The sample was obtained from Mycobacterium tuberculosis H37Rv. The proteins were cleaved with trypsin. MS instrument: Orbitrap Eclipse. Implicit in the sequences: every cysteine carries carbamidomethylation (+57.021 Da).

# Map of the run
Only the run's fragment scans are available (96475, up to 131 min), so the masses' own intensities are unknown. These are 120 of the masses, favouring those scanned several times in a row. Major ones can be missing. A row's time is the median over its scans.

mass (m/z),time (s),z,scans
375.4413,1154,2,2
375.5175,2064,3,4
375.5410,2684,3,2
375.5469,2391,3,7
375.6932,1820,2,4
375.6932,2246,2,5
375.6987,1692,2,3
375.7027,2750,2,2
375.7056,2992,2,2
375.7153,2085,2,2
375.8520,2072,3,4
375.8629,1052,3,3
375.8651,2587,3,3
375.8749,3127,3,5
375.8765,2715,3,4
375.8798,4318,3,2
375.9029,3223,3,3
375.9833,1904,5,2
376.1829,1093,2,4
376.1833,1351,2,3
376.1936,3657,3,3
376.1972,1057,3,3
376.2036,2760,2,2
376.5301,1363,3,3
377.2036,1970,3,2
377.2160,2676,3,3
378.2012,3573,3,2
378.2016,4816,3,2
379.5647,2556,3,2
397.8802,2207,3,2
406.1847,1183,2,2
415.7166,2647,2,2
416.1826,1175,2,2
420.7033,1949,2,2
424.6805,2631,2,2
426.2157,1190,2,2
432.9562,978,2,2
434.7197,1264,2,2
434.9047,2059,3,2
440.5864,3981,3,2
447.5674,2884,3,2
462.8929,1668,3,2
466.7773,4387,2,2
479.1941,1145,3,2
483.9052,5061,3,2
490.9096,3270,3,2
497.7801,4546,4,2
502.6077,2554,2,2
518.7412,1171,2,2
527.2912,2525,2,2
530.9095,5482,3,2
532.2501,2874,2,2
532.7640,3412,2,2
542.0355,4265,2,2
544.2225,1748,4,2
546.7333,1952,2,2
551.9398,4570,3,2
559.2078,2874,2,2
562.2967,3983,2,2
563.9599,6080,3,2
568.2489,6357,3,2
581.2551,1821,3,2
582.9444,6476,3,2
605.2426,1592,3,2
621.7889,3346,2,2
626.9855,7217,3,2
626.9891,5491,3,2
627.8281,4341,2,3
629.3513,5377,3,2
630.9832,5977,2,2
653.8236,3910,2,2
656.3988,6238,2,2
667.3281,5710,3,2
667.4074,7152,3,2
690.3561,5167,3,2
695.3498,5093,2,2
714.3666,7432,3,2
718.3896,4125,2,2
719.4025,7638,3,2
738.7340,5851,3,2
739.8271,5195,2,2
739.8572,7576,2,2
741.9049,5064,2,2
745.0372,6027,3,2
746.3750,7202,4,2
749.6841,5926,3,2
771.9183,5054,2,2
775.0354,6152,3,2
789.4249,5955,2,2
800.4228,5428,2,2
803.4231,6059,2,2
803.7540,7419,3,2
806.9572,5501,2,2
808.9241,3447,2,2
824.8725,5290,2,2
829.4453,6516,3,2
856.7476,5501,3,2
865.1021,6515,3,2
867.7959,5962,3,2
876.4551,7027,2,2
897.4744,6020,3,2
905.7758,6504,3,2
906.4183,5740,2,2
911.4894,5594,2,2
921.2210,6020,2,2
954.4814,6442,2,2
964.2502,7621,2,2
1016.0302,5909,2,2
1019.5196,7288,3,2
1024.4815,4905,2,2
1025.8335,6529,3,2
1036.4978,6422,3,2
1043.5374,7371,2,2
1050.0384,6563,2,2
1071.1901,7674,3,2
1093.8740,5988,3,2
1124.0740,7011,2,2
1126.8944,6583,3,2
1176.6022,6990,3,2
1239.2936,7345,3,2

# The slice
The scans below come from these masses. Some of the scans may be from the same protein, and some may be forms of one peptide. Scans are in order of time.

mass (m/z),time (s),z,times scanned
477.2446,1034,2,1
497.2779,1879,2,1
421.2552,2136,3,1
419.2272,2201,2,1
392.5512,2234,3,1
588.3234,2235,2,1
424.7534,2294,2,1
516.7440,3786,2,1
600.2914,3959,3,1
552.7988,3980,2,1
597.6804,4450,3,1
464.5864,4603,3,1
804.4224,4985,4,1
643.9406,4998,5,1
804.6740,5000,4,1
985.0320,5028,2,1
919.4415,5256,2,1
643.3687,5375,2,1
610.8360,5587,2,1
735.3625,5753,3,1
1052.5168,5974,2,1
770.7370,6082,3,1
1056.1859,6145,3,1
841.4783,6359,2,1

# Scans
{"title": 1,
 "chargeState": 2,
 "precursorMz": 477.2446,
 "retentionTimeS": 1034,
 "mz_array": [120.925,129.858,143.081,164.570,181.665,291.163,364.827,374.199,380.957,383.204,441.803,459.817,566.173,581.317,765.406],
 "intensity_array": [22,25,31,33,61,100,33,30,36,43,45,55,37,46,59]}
Proposed peptides:
- STPSPHATR (tentative)
Source protein: Mycolipanoate synthase (msl3, A0A089QRB9), if the peptide is right
Ion assignments: 291.163 -> y5 2+ | 374.199 -> y7-H2O 2+ | 383.204 -> y7 2+ | 581.317 -> y5 | 765.406 -> y7

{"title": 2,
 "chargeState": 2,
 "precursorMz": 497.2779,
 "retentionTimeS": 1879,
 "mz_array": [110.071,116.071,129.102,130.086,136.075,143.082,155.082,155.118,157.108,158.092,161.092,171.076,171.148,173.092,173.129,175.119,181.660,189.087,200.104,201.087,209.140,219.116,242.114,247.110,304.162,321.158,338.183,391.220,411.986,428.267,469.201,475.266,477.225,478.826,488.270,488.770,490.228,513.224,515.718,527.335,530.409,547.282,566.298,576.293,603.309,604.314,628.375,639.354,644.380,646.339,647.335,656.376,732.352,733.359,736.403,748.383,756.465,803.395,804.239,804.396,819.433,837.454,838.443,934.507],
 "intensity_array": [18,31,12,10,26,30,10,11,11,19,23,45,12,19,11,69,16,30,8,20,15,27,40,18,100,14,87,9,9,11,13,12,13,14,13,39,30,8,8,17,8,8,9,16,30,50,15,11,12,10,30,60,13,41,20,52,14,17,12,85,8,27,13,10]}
Proposed peptides:
- RTAVVEYR (firm)
Source protein: Mycolipanoate synthase (msl3, A0A089QRB9)
Ion assignments: 136.075 -> Imm-Y | 157.108 -> y1-H2O | 158.092 -> y1-NH3 | 175.119 -> y1 | 321.158 -> y2-NH3 | 338.183 -> y2 | 428.267 -> b4 | 488.270 -> precursor-H2O 2+ | 488.770 -> precursor-NH3 2+ | 527.335 -> b5 | 566.298 -> y4 | 639.354 -> b6-NH3 | 656.376 -> b6 | 736.403 -> y6 | 819.433 -> b7 | 837.454 -> y7
Apparently also in the isolation window: STAELADER, charge 2, m/z 496.24; its peaks: 189.087 -> b2 | 304.162 -> y2 | 490.228 -> y4 | 603.309 -> y5 | 732.352 -> y6 | 803.395 -> y7

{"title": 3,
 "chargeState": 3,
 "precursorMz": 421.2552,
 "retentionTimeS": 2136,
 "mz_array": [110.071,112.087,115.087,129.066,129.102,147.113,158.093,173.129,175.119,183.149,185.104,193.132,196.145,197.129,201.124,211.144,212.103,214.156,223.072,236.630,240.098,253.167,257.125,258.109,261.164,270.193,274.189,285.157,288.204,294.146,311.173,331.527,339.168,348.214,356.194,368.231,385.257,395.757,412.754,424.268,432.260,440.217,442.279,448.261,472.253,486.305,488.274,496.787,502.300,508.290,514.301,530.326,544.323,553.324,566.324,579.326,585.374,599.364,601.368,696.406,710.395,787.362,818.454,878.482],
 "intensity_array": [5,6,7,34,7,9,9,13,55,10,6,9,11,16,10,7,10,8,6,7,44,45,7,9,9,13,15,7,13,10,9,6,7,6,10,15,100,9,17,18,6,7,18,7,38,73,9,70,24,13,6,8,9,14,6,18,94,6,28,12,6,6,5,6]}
Proposed peptides:
- LRPGPLRPAER (firm)
Source protein: Mycolipanoate synthase (msl3, A0A089QRB9)
Ion assignments: 112.087 -> Imm-R-NH3 | 158.093 -> y1-NH3 | 175.119 -> y1 | 236.630 -> y4 2+ | 253.167 -> b2-NH3 | 261.164 -> b5 2+ | 270.193 -> b2 | 331.527 -> y9 3+ | 395.757 -> b7 2+ | 424.268 -> b4 | 448.261 -> y8 2+ | 472.253 -> y4 | 488.274 -> y9-NH3 2+ | 496.787 -> y9 2+ | 544.323 -> b10 2+ | 566.324 -> y10-NH3 2+ | 878.482 -> y8-NH3

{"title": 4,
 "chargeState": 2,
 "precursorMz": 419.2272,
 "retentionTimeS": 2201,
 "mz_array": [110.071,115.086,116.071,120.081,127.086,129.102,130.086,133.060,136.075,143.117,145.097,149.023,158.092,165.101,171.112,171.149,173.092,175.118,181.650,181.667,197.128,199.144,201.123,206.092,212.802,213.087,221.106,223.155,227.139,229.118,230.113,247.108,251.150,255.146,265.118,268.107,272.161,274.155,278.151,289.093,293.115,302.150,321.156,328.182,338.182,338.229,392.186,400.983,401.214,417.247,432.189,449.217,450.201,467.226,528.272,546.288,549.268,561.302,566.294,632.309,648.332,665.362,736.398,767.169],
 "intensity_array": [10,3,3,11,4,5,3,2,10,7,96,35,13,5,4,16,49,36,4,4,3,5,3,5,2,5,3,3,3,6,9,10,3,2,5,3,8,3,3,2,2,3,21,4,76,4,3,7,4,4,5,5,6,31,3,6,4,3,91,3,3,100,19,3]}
Relative to scan 2, the neutral mass is about 156.10 Da lighter. Recurring here: that scan's y1, y2, y4 and y6. Moved by the same mass: scan 2's b4 to 272.161 (b3 here).
Proposed peptides:
- TAVVEYR (firm)
Source protein: Mycolipanoate synthase (msl3, A0A089QRB9)
Ion assignments: 136.075 -> Imm-Y | 143.117 -> int. AV-CO | 145.097 -> a2 | 158.092 -> y1-NH3 | 171.112 -> int. AV | 171.149 -> int. VV-CO | 173.092 -> b2 | 175.118 -> y1 | 199.144 -> int. VV | 201.123 -> int. VE-CO | 229.118 -> int. VE | 265.118 -> int. EY-CO | 272.161 -> b3 | 293.115 -> int. EY | 321.156 -> y2-NH3 | 338.182 -> y2 | 449.217 -> y3-H2O | 450.201 -> y3-NH3 | 467.226 -> y3 | 549.268 -> y4-NH3 | 566.294 -> y4 | 648.332 -> y5-NH3 | 665.362 -> y5 | 736.398 -> y6

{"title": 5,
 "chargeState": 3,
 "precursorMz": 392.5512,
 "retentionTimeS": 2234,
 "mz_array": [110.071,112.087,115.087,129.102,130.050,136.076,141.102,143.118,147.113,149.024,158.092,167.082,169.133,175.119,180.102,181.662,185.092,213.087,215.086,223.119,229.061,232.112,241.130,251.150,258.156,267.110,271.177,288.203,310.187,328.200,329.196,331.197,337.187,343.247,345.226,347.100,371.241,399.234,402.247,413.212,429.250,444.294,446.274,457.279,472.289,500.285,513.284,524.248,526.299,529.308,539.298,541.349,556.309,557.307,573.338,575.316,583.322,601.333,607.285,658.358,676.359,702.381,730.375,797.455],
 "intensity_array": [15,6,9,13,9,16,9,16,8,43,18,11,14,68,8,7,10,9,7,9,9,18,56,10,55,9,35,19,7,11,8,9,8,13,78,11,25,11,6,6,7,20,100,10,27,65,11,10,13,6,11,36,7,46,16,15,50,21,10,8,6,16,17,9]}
Proposed peptides:
- TRIETETGIR (firm)
Source protein: Mycolipanoate synthase (msl3, A0A089QRB9) (or a close relative)
Ion assignments: 112.087 -> Imm-R-NH3 | 158.092 -> y1-NH3 | 175.119 -> y1 | 241.130 -> b2-NH3 | 258.156 -> b2 | 271.177 -> y2-NH3 | 288.203 -> y2 | 328.200 -> y3-NH3 | 343.247 -> a3 | 345.226 -> y3 | 371.241 -> b3 | 399.234 -> int. RIE | 429.250 -> y4-NH3 | 446.274 -> y4 | 472.289 -> a4 | 500.285 -> b4 | 557.307 -> y5-H2O | 573.338 -> a5 | 575.316 -> y5 | 583.322 -> b5-H2O | 601.333 -> b5 | 658.358 -> y6-H2O | 676.359 -> y6 | 702.381 -> a6 | 730.375 -> b6

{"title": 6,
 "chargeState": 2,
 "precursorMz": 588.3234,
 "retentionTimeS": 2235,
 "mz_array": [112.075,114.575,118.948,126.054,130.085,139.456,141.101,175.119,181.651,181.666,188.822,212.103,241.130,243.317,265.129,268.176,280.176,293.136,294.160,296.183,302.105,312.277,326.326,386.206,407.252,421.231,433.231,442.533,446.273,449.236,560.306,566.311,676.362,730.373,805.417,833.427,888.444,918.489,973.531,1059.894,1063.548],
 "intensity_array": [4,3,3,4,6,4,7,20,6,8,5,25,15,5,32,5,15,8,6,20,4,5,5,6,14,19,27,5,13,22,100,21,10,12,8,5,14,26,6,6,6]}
Same neutral mass as scan 5, in a different charge state and at about the same time. The peaks in common include scan 5's b6, y1, y4 and y6.
Proposed peptides:
- TRIETETGIR (firm)
Source protein: Mycolipanoate synthase (msl3, A0A089QRB9) (or a close relative)
Ion assignments: 175.119 -> y1 | 241.130 -> b2-NH3 | 446.273 -> y4 | 676.362 -> y6 | 730.373 -> b6 | 888.444 -> b8 | 918.489 -> y8

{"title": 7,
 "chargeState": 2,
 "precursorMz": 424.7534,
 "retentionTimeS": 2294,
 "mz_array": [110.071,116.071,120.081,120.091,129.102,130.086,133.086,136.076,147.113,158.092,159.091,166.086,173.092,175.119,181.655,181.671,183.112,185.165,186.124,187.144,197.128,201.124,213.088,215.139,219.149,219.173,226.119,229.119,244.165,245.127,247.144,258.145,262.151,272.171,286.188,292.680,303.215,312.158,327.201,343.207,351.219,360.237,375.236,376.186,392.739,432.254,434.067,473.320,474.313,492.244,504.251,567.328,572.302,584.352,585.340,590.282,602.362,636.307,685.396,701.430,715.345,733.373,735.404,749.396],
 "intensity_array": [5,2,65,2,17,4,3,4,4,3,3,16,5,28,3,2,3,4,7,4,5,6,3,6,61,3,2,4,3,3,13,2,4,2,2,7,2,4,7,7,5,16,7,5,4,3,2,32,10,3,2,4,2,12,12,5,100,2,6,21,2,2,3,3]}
Proposed peptides:
- FVEIGKR (firm)
Source protein: Mycolipanoate synthase (msl3, A0A089QRB9) (or a close relative)
Ion assignments: 120.081 -> Imm-F | 158.092 -> y1-NH3 | 175.119 -> y1 | 186.124 -> int. GK | 201.124 -> int. VE-CO | 219.149 -> a2 | 229.119 -> int. VE | 247.144 -> b2 | 286.188 -> y2-NH3 | 292.680 -> y5-H2O 2+ | 303.215 -> y2 | 343.207 -> y3-NH3 | 351.219 -> y6 2+ | 360.237 -> y3 | 376.186 -> b3 | 473.320 -> y4 | 584.352 -> y5-H2O | 585.340 -> y5-NH3 | 602.362 -> y5 | 701.430 -> y6

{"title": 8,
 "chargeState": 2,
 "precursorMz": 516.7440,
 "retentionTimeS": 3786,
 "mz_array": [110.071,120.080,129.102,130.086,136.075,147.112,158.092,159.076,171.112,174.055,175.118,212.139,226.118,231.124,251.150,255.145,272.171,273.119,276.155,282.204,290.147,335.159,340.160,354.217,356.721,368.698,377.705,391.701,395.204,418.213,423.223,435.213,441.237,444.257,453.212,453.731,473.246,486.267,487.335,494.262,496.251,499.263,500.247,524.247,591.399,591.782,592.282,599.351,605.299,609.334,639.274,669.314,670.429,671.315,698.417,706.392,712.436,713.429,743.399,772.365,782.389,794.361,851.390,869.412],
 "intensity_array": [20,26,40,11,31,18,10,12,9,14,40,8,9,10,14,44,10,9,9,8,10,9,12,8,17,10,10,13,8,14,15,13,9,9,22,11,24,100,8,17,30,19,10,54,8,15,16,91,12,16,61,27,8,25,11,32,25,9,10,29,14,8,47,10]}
Proposed peptides:
- YPTFEGYR (firm)
Source protein: Mycolipanoate synthase (msl3, A0A089QRB9)
Ion assignments: 120.080 -> Imm-F | 136.075 -> Imm-Y | 158.092 -> y1-NH3 | 175.118 -> y1 | 395.204 -> y3 | 435.213 -> y7 2+ | 524.247 -> y4 | 671.315 -> y5 | 772.365 -> y6 | 869.412 -> y7
Apparently also in the isolation window: LRTDLVGGDQAFEK, charge 3, m/z 516.94; its peaks: 147.112 -> y1 | 276.155 -> y2 | 423.223 -> y3 | 486.267 -> b4 | 494.262 -> y4 | 599.351 -> b5 | 698.417 -> b6 | 851.390 -> y8

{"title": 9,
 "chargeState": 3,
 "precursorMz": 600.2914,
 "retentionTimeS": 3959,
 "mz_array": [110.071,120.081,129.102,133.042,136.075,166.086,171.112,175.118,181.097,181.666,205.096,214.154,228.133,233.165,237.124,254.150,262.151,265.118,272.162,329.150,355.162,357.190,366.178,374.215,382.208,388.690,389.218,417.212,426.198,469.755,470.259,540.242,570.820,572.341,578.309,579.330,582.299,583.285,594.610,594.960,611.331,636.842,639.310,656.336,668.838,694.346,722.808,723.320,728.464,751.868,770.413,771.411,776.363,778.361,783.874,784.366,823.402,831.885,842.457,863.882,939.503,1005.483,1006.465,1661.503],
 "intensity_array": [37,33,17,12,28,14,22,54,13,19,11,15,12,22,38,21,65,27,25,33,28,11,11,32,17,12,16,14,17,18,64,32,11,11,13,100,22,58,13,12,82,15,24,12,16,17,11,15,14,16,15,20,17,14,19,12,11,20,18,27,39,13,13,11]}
Proposed peptides:
- QLLHDMGVEHVYDSR (good)
Source protein: Mycolipanoate synthase (msl3, A0A089QRB9)
Ion assignments: 110.071 -> Imm-H | 136.075 -> Imm-Y | 175.118 -> y1 | 214.154 -> a2 | 262.151 -> y2 | 366.178 -> int. LHD | 388.690 -> y6 2+ | 540.242 -> y4 | 594.610 -> precursor-NH3 3+ | 639.310 -> y5 | 722.808 -> y12 2+ | 776.363 -> y6 | 778.361 -> b7-NH3 | 1005.483 -> b9-H2O | 1006.465 -> b9-NH3

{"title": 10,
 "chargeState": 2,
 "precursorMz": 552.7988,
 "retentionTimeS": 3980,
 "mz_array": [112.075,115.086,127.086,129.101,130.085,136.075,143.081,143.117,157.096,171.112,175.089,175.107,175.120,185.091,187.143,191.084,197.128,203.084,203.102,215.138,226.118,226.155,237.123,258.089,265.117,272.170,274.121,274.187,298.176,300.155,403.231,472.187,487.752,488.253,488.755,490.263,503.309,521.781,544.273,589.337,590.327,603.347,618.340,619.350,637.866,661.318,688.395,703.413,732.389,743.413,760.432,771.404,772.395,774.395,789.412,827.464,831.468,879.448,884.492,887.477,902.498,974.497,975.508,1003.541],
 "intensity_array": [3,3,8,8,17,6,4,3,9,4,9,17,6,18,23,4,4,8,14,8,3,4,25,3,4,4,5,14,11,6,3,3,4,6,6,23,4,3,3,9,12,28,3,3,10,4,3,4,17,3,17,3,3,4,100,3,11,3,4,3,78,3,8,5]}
Proposed peptides:
- TTLGELSEVR (firm)
Source protein: Mycolipanoate synthase (msl3, A0A089QRB9)
Ion assignments: 143.117 -> int. LG-CO | 171.112 -> int. LG | 175.107 -> a2 | 175.120 -> y1 | 185.091 -> b2-H2O | 187.143 -> int. TL-CO | 197.128 -> int. TL-H2O | 203.102 -> b2 | 215.138 -> int. TL | 274.187 -> y2 | 298.176 -> b3-H2O | 300.155 -> int. LGE | 403.231 -> y3 | 490.263 -> y4 | 603.347 -> y5 | 732.389 -> y6 | 771.404 -> y7-H2O | 789.412 -> y7 | 884.492 -> y8-H2O | 902.498 -> y8 | 1003.541 -> y9

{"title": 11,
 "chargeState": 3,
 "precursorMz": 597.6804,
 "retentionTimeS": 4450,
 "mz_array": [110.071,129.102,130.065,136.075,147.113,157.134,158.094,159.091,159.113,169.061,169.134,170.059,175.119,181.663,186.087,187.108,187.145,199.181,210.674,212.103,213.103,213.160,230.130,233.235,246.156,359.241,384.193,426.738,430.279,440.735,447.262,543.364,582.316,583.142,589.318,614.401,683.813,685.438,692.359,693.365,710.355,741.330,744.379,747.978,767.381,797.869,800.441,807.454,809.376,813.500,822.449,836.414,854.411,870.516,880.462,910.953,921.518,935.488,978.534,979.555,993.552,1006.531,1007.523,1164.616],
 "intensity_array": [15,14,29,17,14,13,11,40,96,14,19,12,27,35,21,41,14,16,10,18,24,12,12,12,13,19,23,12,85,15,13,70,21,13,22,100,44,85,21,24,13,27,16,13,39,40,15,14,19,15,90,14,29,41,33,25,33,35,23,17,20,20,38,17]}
Proposed peptides:
- VLIHSGTGGVGQAAIAIAR (firm)
Source protein: Mycolipanoate synthase (msl3, A0A089QRB9) (or a close relative)
Ion assignments: 110.071 -> Imm-H | 158.094 -> y1-NH3 | 175.119 -> y1 | 213.160 -> b2 | 246.156 -> y2 | 359.241 -> y3 | 430.279 -> y4 | 543.364 -> y5 | 589.318 -> b13 2+ | 614.401 -> y6 | 685.438 -> y7 | 800.441 -> b18-NH3 2+ | 813.500 -> y8 | 822.449 -> b9 | 870.516 -> y9 | 921.518 -> b10 | 978.534 -> b11

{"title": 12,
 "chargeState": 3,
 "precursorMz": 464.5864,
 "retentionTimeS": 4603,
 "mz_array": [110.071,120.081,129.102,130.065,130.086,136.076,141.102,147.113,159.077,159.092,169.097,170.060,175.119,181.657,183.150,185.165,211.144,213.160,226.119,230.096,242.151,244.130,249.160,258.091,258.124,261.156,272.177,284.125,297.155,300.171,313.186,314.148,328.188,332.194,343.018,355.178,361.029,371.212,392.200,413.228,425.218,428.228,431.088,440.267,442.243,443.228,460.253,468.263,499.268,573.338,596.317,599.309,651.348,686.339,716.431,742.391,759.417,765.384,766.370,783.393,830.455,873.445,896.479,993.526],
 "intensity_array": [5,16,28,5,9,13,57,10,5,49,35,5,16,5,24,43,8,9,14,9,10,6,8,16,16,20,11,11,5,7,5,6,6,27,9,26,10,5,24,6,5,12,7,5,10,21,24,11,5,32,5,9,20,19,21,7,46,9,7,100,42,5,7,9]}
Proposed peptides:
- LVDAPLPSWTHR (firm)
Source protein: Mycolipanoate synthase (msl3, A0A089QRB9)
Ion assignments: 110.071 -> Imm-H | 159.092 -> Imm-W | 175.119 -> y1 | 185.165 -> a2 | 213.160 -> b2 | 284.125 -> int. DAP | 328.188 -> b3 | 392.200 -> y6 2+ | 413.228 -> y3 | 599.309 -> y4 | 686.339 -> y5 | 765.384 -> y6-H2O | 766.370 -> y6-NH3 | 783.393 -> y6 | 896.479 -> y7 | 993.526 -> y8

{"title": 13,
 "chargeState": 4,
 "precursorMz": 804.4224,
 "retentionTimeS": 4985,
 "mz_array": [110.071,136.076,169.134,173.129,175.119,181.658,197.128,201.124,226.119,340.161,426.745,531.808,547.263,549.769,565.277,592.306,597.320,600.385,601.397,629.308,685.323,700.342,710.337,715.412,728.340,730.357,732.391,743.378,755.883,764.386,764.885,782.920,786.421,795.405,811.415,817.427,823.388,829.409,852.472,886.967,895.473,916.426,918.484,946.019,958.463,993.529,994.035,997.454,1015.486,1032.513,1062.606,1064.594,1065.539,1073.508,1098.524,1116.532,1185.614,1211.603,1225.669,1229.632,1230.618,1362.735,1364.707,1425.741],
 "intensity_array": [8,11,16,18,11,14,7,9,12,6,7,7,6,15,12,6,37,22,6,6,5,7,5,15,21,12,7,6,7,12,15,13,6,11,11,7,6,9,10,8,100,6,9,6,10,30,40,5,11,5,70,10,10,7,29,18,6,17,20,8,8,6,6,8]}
Proposed peptides:
- TVYQHTVEGTLPVPQTTHYPIHDAAVAIR (firm)
Source protein: Mycolipanoate synthase (msl3, A0A089QRB9)
Ion assignments: 110.071 -> Imm-H | 136.076 -> Imm-Y | 169.134 -> int. PV-CO | 173.129 -> a2 | 175.119 -> y1 | 197.128 -> int. PV | 201.124 -> b2 | 226.119 -> int. PQ | 340.161 -> int. TTH | 426.745 -> y8 2+ | 531.808 -> y10 2+ | 549.769 -> b10-H2O 2+ | 565.277 -> int. PQTTH | 597.320 -> y16 3+ | 600.385 -> y6 | 629.308 -> b5 | 715.412 -> y7 | 728.340 -> int. PQTTHY | 730.357 -> b6 | 732.391 -> y13 2+ | 782.920 -> y14 2+ | 811.415 -> b7-H2O | 817.427 -> b15-NH3 2+ | 829.409 -> b7 | 852.472 -> y8 | 886.967 -> y16-NH3 2+ | 895.473 -> y16 2+ | 958.463 -> b8 | 993.529 -> y18 2+ | 994.035 -> y18 2+ 13C | 1015.486 -> b9 | 1062.606 -> y10 | 1098.524 -> b10-H2O | 1116.532 -> b10 | 1211.603 -> b11-H2O | 1225.669 -> y11 | 1229.632 -> b11 | 1362.735 -> y12 | 1425.741 -> b13

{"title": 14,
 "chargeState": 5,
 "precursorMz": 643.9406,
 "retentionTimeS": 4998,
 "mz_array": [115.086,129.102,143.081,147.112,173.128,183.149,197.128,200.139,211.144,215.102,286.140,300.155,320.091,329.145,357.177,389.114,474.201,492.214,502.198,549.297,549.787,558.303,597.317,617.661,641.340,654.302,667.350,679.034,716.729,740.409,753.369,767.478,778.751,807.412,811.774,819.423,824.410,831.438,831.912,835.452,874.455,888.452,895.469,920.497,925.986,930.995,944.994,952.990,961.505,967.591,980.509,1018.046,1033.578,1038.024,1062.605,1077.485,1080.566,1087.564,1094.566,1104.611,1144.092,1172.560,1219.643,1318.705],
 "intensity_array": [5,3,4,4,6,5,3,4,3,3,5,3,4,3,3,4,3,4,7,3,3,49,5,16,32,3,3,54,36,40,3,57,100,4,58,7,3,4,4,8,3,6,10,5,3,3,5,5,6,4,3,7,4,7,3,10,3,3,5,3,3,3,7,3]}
Proposed peptides: no confident match

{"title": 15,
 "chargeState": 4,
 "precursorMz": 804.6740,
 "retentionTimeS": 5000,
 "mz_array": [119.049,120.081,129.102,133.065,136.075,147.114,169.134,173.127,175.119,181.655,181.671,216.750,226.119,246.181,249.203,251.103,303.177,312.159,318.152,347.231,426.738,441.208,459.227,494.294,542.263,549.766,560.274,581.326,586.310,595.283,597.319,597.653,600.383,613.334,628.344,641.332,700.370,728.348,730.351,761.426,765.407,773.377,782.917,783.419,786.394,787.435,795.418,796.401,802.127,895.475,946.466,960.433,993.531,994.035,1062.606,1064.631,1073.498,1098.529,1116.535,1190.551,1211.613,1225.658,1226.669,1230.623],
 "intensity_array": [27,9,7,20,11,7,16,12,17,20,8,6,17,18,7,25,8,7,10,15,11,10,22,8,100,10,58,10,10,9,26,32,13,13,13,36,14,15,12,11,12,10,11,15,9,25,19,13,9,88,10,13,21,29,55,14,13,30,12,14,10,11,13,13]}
Proposed peptides:
- TVYQHTVEGTLPVPQTTHYPIHDAAVAIR selected as M+1 (good)
Source protein: Mycolipanoate synthase (msl3, A0A089QRB9)
Ion assignments: 136.075 -> Imm-Y | 173.127 -> a2 | 175.119 -> y1 | 426.738 -> y8 2+ | 549.766 -> b10-H2O 2+ | 597.319 -> y16 3+ | 597.653 -> y16 3+ 13C | 600.383 -> y6 | 613.334 -> y11 2+ | 730.351 -> b6 | 782.917 -> y14 2+ | 783.419 -> y14 2+ 13C | 895.475 -> y16 2+ | 993.531 -> y18 2+ | 994.035 -> y18 2+ 13C | 1062.606 -> y10 | 1098.529 -> b10-H2O | 1116.535 -> b10 | 1211.613 -> b11-H2O | 1225.658 -> y11 | 1226.669 -> y11 13C

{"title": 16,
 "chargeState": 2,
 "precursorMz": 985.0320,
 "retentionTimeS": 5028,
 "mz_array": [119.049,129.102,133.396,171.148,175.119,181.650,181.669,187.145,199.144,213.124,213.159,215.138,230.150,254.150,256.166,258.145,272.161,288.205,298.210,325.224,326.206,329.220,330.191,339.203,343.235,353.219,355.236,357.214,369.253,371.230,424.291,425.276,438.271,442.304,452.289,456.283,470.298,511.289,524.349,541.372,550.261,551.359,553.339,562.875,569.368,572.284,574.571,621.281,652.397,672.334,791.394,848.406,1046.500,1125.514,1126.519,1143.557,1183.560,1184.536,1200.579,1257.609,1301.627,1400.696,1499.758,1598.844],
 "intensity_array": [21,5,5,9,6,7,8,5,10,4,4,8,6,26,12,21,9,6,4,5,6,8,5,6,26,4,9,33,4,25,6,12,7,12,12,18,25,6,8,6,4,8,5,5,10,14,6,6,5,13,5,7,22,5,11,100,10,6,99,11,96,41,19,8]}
Proposed peptides:
- LTGVVVVTGPPTGGLTQCGR (firm)
Source protein: Mycolipanoate synthase (msl3, A0A089QRB9)
Ion assignments: 171.148 -> int. VV-CO | 175.119 -> y1 | 187.145 -> a2 | 199.144 -> int. VV | 215.138 -> b2 | 254.150 -> b3-H2O | 256.166 -> int. GVV | 258.145 -> int. TGV | 272.161 -> b3 | 343.235 -> a4 | 353.219 -> b4-H2O | 355.236 -> int. GVVV | 357.214 -> int. TGVV | 371.230 -> b4 | 442.304 -> a5 | 452.289 -> b5-H2O | 470.298 -> b5 | 541.372 -> a6 | 551.359 -> b6-H2O | 569.368 -> b6 | 572.284 -> y11 2+ | 621.281 -> y5 | 791.394 -> y7 | 848.406 -> y8 | 1046.500 -> y10 | 1143.557 -> y11 | 1183.560 -> y12-NH3 | 1200.579 -> y12 | 1301.627 -> y13 | 1400.696 -> y14 | 1499.758 -> y15 | 1598.844 -> y16

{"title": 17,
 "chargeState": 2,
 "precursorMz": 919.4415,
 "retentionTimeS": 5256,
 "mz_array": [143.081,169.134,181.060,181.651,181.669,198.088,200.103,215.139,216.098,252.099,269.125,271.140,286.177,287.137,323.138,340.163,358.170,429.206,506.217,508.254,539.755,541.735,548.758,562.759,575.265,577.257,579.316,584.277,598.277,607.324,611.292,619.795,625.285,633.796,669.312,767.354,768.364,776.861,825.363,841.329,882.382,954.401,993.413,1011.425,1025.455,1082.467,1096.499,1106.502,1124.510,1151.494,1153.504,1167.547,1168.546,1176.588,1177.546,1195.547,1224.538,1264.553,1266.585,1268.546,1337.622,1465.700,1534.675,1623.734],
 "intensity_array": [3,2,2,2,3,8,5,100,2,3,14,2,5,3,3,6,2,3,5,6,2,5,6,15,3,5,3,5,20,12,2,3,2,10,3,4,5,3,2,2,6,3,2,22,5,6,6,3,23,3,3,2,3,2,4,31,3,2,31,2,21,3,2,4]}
Proposed peptides:
- GLAEHVCDELAAAQSAPV (firm)
Source protein: Mycolipanoate synthase (msl3, A0A089QRB9)
Ion assignments: 143.081 -> int. AA | 198.088 -> int. QS-H2O | 200.103 -> int. AQ | 215.139 -> y2 | 216.098 -> int. QS | 269.125 -> int. AQS-H2O | 271.140 -> int. AAQ | 286.177 -> y3 | 287.137 -> int. AQS | 506.217 -> b9 2+ | 508.254 -> b5 | 562.759 -> b10 2+ | 598.277 -> b11 2+ | 607.324 -> b6 | 633.796 -> b12 2+ | 669.312 -> b13 2+ | 767.354 -> b7 | 776.861 -> b15 2+ | 882.382 -> b8 | 993.413 -> b9-H2O | 1011.425 -> b9 | 1106.502 -> b10-H2O | 1124.510 -> b10 | 1167.547 -> a11 | 1168.546 -> a11 13C | 1177.546 -> b11-H2O | 1195.547 -> b11 | 1266.585 -> b12 | 1337.622 -> b13

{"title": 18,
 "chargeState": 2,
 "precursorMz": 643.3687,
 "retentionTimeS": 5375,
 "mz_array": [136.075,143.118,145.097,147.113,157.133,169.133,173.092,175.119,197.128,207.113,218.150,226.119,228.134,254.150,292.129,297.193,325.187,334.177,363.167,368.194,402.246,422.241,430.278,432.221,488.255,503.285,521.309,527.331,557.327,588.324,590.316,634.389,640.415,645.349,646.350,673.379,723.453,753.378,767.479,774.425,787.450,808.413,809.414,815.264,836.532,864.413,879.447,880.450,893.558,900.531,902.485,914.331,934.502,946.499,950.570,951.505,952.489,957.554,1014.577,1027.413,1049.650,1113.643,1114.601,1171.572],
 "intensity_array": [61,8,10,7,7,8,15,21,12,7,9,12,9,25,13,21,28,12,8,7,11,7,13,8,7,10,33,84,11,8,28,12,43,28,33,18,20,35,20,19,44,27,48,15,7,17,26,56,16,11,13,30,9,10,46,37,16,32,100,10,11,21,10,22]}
Proposed peptides:
- ATVGGLM(ox)LPVGVR (firm)
Source protein: Mycolipanoate synthase (msl3, A0A089QRB9)
Ion assignments: 145.097 -> a2 | 173.092 -> b2 | 175.119 -> y1 | 228.134 -> int. GGL | 254.150 -> b3-H2O | 368.194 -> b5-H2O | 430.278 -> y4 | 527.331 -> y5 | 557.327 -> y11 2+ | 640.415 -> y6 | 723.453 -> y7-CH4SO | 787.450 -> y7 | 836.532 -> y8-CH4SO | 893.558 -> y9-CH4SO | 900.531 -> y8 | 957.554 -> y9 | 1014.577 -> y10 | 1049.650 -> y11-CH4SO | 1113.643 -> y11
Apparently also in the isolation window: LGYAAYGWGLGR, charge 2, m/z 642.33; its peaks: 334.177 -> b3 | 402.246 -> y4 | 588.324 -> y5 | 645.349 -> y6 | 808.413 -> y7 | 879.447 -> y8

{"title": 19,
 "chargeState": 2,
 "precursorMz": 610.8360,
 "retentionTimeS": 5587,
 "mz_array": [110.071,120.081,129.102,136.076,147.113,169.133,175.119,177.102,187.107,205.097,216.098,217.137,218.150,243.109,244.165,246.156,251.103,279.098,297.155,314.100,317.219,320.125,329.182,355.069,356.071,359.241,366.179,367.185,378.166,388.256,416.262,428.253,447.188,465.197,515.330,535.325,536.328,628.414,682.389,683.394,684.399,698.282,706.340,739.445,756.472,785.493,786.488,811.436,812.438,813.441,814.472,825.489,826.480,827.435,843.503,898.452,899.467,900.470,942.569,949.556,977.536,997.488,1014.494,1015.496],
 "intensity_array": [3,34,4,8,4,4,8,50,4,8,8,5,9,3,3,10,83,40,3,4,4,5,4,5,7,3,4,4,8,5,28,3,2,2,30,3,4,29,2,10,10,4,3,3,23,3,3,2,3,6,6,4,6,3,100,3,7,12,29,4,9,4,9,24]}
Proposed peptides:
- DYVSQLVGIAR (firm)
Source protein: Mycolipanoate synthase (msl3, A0A089QRB9)
Ion assignments: 136.076 -> Imm-Y | 175.119 -> y1 | 187.107 -> int. VS | 216.098 -> int. SQ | 246.156 -> y2 | 251.103 -> a2 | 279.098 -> b2 | 329.182 -> int. SQL | 359.241 -> y3 | 378.166 -> b3 | 416.262 -> y4 | 428.253 -> int. VSQL | 447.188 -> b4-H2O | 465.197 -> b4 | 515.330 -> y5 | 628.414 -> y6 | 706.340 -> b6 | 739.445 -> y7-NH3 | 756.472 -> y7 | 825.489 -> y8-H2O | 826.480 -> y8-NH3 | 843.503 -> y8 | 942.569 -> y9
Apparently also in the isolation window: GFDSEFFAVAK, charge 2, m/z 609.30; its peaks: 147.113 -> y1 | 205.097 -> b2 | 218.150 -> y2 | 317.219 -> y3 | 320.125 -> b3 | 388.256 -> y4 | 535.325 -> y5 | 682.389 -> y6 | 811.436 -> y7

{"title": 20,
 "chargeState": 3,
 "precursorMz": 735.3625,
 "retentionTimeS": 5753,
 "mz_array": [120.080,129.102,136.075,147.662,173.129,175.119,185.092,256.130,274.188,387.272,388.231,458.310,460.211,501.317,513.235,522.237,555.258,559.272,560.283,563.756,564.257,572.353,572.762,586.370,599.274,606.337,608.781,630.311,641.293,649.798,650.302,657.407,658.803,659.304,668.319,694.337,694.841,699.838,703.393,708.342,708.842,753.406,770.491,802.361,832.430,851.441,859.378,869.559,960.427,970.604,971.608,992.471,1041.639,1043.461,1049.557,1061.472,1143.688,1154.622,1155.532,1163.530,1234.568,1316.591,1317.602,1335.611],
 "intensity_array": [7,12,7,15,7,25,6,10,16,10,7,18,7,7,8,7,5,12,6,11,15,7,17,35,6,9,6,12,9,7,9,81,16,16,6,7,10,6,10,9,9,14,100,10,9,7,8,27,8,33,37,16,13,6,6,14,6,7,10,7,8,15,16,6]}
Proposed peptides:
- IHNVAAFPGAAYCEMALAAAR (firm)
Source protein: Mycolipanoate synthase (msl3, A0A089QRB9)
Ion assignments: 120.080 -> Imm-F | 136.075 -> Imm-Y | 175.119 -> y1 | 388.231 -> y4 | 501.317 -> y5 | 572.353 -> y6 | 606.337 -> b6 | 703.393 -> y7 | 753.406 -> b7 | 832.430 -> y8 | 992.471 -> y9 | 1049.557 -> b11 | 1155.532 -> y10
Apparently also in the isolation window: KTDDVAGDGTTTATVLAQALVR, charge 3, m/z 735.06; its peaks: 274.188 -> y2 | 387.272 -> y3 | 458.310 -> y4 | 559.272 -> b5 | 586.370 -> y5 | 630.311 -> b6 | 657.407 -> y6 | 770.491 -> y7 | 802.361 -> b8 | 859.378 -> b9 | 869.559 -> y8 | 960.427 -> b10 | 970.604 -> y9 | 1041.639 -> y10 | 1061.472 -> b11

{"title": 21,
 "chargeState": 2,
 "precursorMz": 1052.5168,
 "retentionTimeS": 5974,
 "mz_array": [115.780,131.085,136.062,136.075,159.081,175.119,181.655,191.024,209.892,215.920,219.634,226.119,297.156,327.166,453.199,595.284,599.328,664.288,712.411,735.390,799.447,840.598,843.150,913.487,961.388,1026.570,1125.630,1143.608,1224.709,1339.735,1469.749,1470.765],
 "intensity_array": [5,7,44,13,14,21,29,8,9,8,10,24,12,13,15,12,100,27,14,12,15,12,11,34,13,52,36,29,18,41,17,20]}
Proposed peptides:
- GDTDGYGVDVVLNSLPGAAQR (good)
Source protein: Mycolipanoate synthase (msl3, A0A089QRB9)
Ion assignments: 136.075 -> Imm-Y | 175.119 -> y1 | 226.119 -> int. PGA | 297.156 -> int. PGAA | 599.328 -> y6 | 712.411 -> y7 | 799.447 -> y8 | 913.487 -> y9 | 961.388 -> b10-H2O | 1026.570 -> y10 | 1125.630 -> y11 | 1224.709 -> y12 | 1339.735 -> y13

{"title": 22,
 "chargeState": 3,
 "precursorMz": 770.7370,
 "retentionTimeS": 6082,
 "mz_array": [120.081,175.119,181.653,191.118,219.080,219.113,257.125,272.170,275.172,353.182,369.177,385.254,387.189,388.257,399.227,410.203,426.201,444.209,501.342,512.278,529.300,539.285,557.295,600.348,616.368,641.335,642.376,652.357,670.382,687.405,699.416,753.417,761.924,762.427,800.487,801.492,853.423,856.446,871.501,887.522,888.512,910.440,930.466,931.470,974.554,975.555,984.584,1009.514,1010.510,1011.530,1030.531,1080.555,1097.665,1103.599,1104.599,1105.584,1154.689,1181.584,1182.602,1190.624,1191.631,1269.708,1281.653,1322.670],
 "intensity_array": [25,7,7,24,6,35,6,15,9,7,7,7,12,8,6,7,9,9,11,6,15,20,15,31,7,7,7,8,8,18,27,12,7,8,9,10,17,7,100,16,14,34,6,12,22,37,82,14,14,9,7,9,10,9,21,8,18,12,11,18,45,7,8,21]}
Proposed peptides:
- QQLGIDFAGVVTAVGPDVTEHR selected as M+1 (good)
Source protein: Mycolipanoate synthase (msl3, A0A089QRB9)
Ion assignments: 120.081 -> Imm-F | 175.119 -> y1 | 257.125 -> b2 | 353.182 -> b3-NH3 | 410.203 -> b4-NH3 | 641.335 -> y5 | 853.423 -> y7 | 910.440 -> y8 | 930.466 -> b9 | 931.470 -> b9 13C | 1009.514 -> y9 | 1010.510 -> y9 13C | 1011.530 -> b10-H2O | 1080.555 -> y10 | 1181.584 -> y11

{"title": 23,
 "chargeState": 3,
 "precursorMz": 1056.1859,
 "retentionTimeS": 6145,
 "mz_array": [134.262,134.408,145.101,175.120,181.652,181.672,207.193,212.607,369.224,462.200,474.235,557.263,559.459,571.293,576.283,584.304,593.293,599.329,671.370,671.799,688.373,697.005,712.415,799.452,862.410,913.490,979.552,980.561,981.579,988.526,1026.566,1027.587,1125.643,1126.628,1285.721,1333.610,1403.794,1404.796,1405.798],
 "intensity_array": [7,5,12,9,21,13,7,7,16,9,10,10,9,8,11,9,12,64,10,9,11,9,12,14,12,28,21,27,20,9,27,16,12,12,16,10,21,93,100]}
Proposed peptides:
- STEFAEQIRGDTDGYGVDVVLNSLPGAAQR selected as M+1 (tentative)
Source protein: Mycolipanoate synthase (msl3, A0A089QRB9), if the peptide is right
Ion assignments: 175.120 -> y1 | 599.329 -> y6 | 712.415 -> y7 | 799.452 -> y8 | 913.490 -> y9 | 1026.566 -> y10 | 1125.643 -> y11

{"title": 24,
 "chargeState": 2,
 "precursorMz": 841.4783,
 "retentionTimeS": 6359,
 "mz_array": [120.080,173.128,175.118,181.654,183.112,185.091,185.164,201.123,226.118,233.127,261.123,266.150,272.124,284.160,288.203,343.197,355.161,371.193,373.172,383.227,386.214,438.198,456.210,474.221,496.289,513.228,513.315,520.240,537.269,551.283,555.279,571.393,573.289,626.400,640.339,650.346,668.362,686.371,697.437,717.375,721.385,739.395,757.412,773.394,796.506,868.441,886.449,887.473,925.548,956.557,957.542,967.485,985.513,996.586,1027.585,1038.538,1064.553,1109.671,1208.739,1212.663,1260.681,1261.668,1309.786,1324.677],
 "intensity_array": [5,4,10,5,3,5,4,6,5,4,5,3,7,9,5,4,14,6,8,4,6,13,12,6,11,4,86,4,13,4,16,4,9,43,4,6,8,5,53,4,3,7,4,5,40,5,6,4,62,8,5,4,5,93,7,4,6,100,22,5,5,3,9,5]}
Proposed peptides:
- GDVTTVLAEVALPGAIR (firm)
Source protein: Mycolipanoate synthase (msl3, A0A089QRB9)
Ion assignments: 173.128 -> int. VT-CO | 175.118 -> y1 | 183.112 -> int. VT-H2O | 201.123 -> int. VT | 226.118 -> int. PGA | 272.124 -> b3 | 288.203 -> y2 | 355.161 -> b4-H2O | 371.193 -> int. AEVA | 373.172 -> b4 | 456.210 -> b5-H2O | 474.221 -> b5 | 496.289 -> y5-NH3 | 513.315 -> y5 | 555.279 -> b6-H2O | 573.289 -> b6 | 626.400 -> y6 | 668.362 -> b7-H2O | 686.371 -> b7 | 697.437 -> y7 | 739.395 -> b8-H2O | 757.412 -> b8 | 796.506 -> y8 | 868.441 -> b9-H2O | 886.449 -> b9 | 925.548 -> y9 | 985.513 -> b10 | 996.586 -> y10 | 1038.538 -> b11-H2O | 1109.671 -> y11 | 1208.739 -> y12 | 1309.786 -> y13

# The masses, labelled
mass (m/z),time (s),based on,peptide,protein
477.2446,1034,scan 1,STPSPHATR (only a guess),"msl3, if the peptide is right"
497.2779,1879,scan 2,RTAVVEYR,msl3
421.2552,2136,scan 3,LRPGPLRPAER,msl3
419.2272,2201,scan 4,TAVVEYR,msl3
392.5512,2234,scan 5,TRIETETGIR,msl3 (or a close relative)
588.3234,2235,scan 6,TRIETETGIR,msl3 (or a close relative)
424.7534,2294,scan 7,FVEIGKR,msl3 (or a close relative)
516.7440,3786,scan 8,YPTFEGYR,msl3
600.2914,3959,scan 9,QLLHDMGVEHVYDSR,msl3
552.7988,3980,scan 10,TTLGELSEVR,msl3
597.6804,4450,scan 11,VLIHSGTGGVGQAAIAIAR,msl3 (or a close relative)
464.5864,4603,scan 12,LVDAPLPSWTHR,msl3
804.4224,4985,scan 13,TVYQHTVEGTLPVPQTTHYPIHDAAVAIR,msl3
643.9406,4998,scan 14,not assigned,-
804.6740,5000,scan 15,TVYQHTVEGTLPVPQTTHYPIHDAAVAIR selected as M+1,msl3
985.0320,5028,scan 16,LTGVVVVTGPPTGGLTQCGR,msl3
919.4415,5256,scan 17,GLAEHVCDELAAAQSAPV,msl3
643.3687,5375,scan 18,ATVGGLM(ox)LPVGVR,msl3
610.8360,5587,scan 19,DYVSQLVGIAR,msl3
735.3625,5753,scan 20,IHNVAAFPGAAYCEMALAAAR,msl3
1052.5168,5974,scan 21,GDTDGYGVDVVLNSLPGAAQR,msl3
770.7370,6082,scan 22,QQLGIDFAGVVTAVGPDVTEHR selected as M+1,msl3
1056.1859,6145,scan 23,STEFAEQIRGDTDGYGVDVVLNSLPGAAQR selected as M+1 (uncertain),"msl3, if the peptide is right"
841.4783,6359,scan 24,GDVTTVLAEVALPGAIR,msl3

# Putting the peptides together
- Scans 2, 3, 4, 5, 6, 7, 8, 9, 10, 11, 12, 13, 15, 16, 17, 18, 19, 20, 21, 22 and 24: 19 peptides of Mycolipanoate synthase (msl3, A0A089QRB9). These scans cover residues 866-877, 933-963, 1067-1083, 1112-1124, 1258-1288, 1379-1397, 1450-1479, 1542-1560, 1577-1591, 1601-1621, 1633-1639, 1680-1708, 2048-2057 and 2068-2085 of its 2085 residues. 3 of the peptides could also come from a close relative. Scans 1 and 23 may belong here too.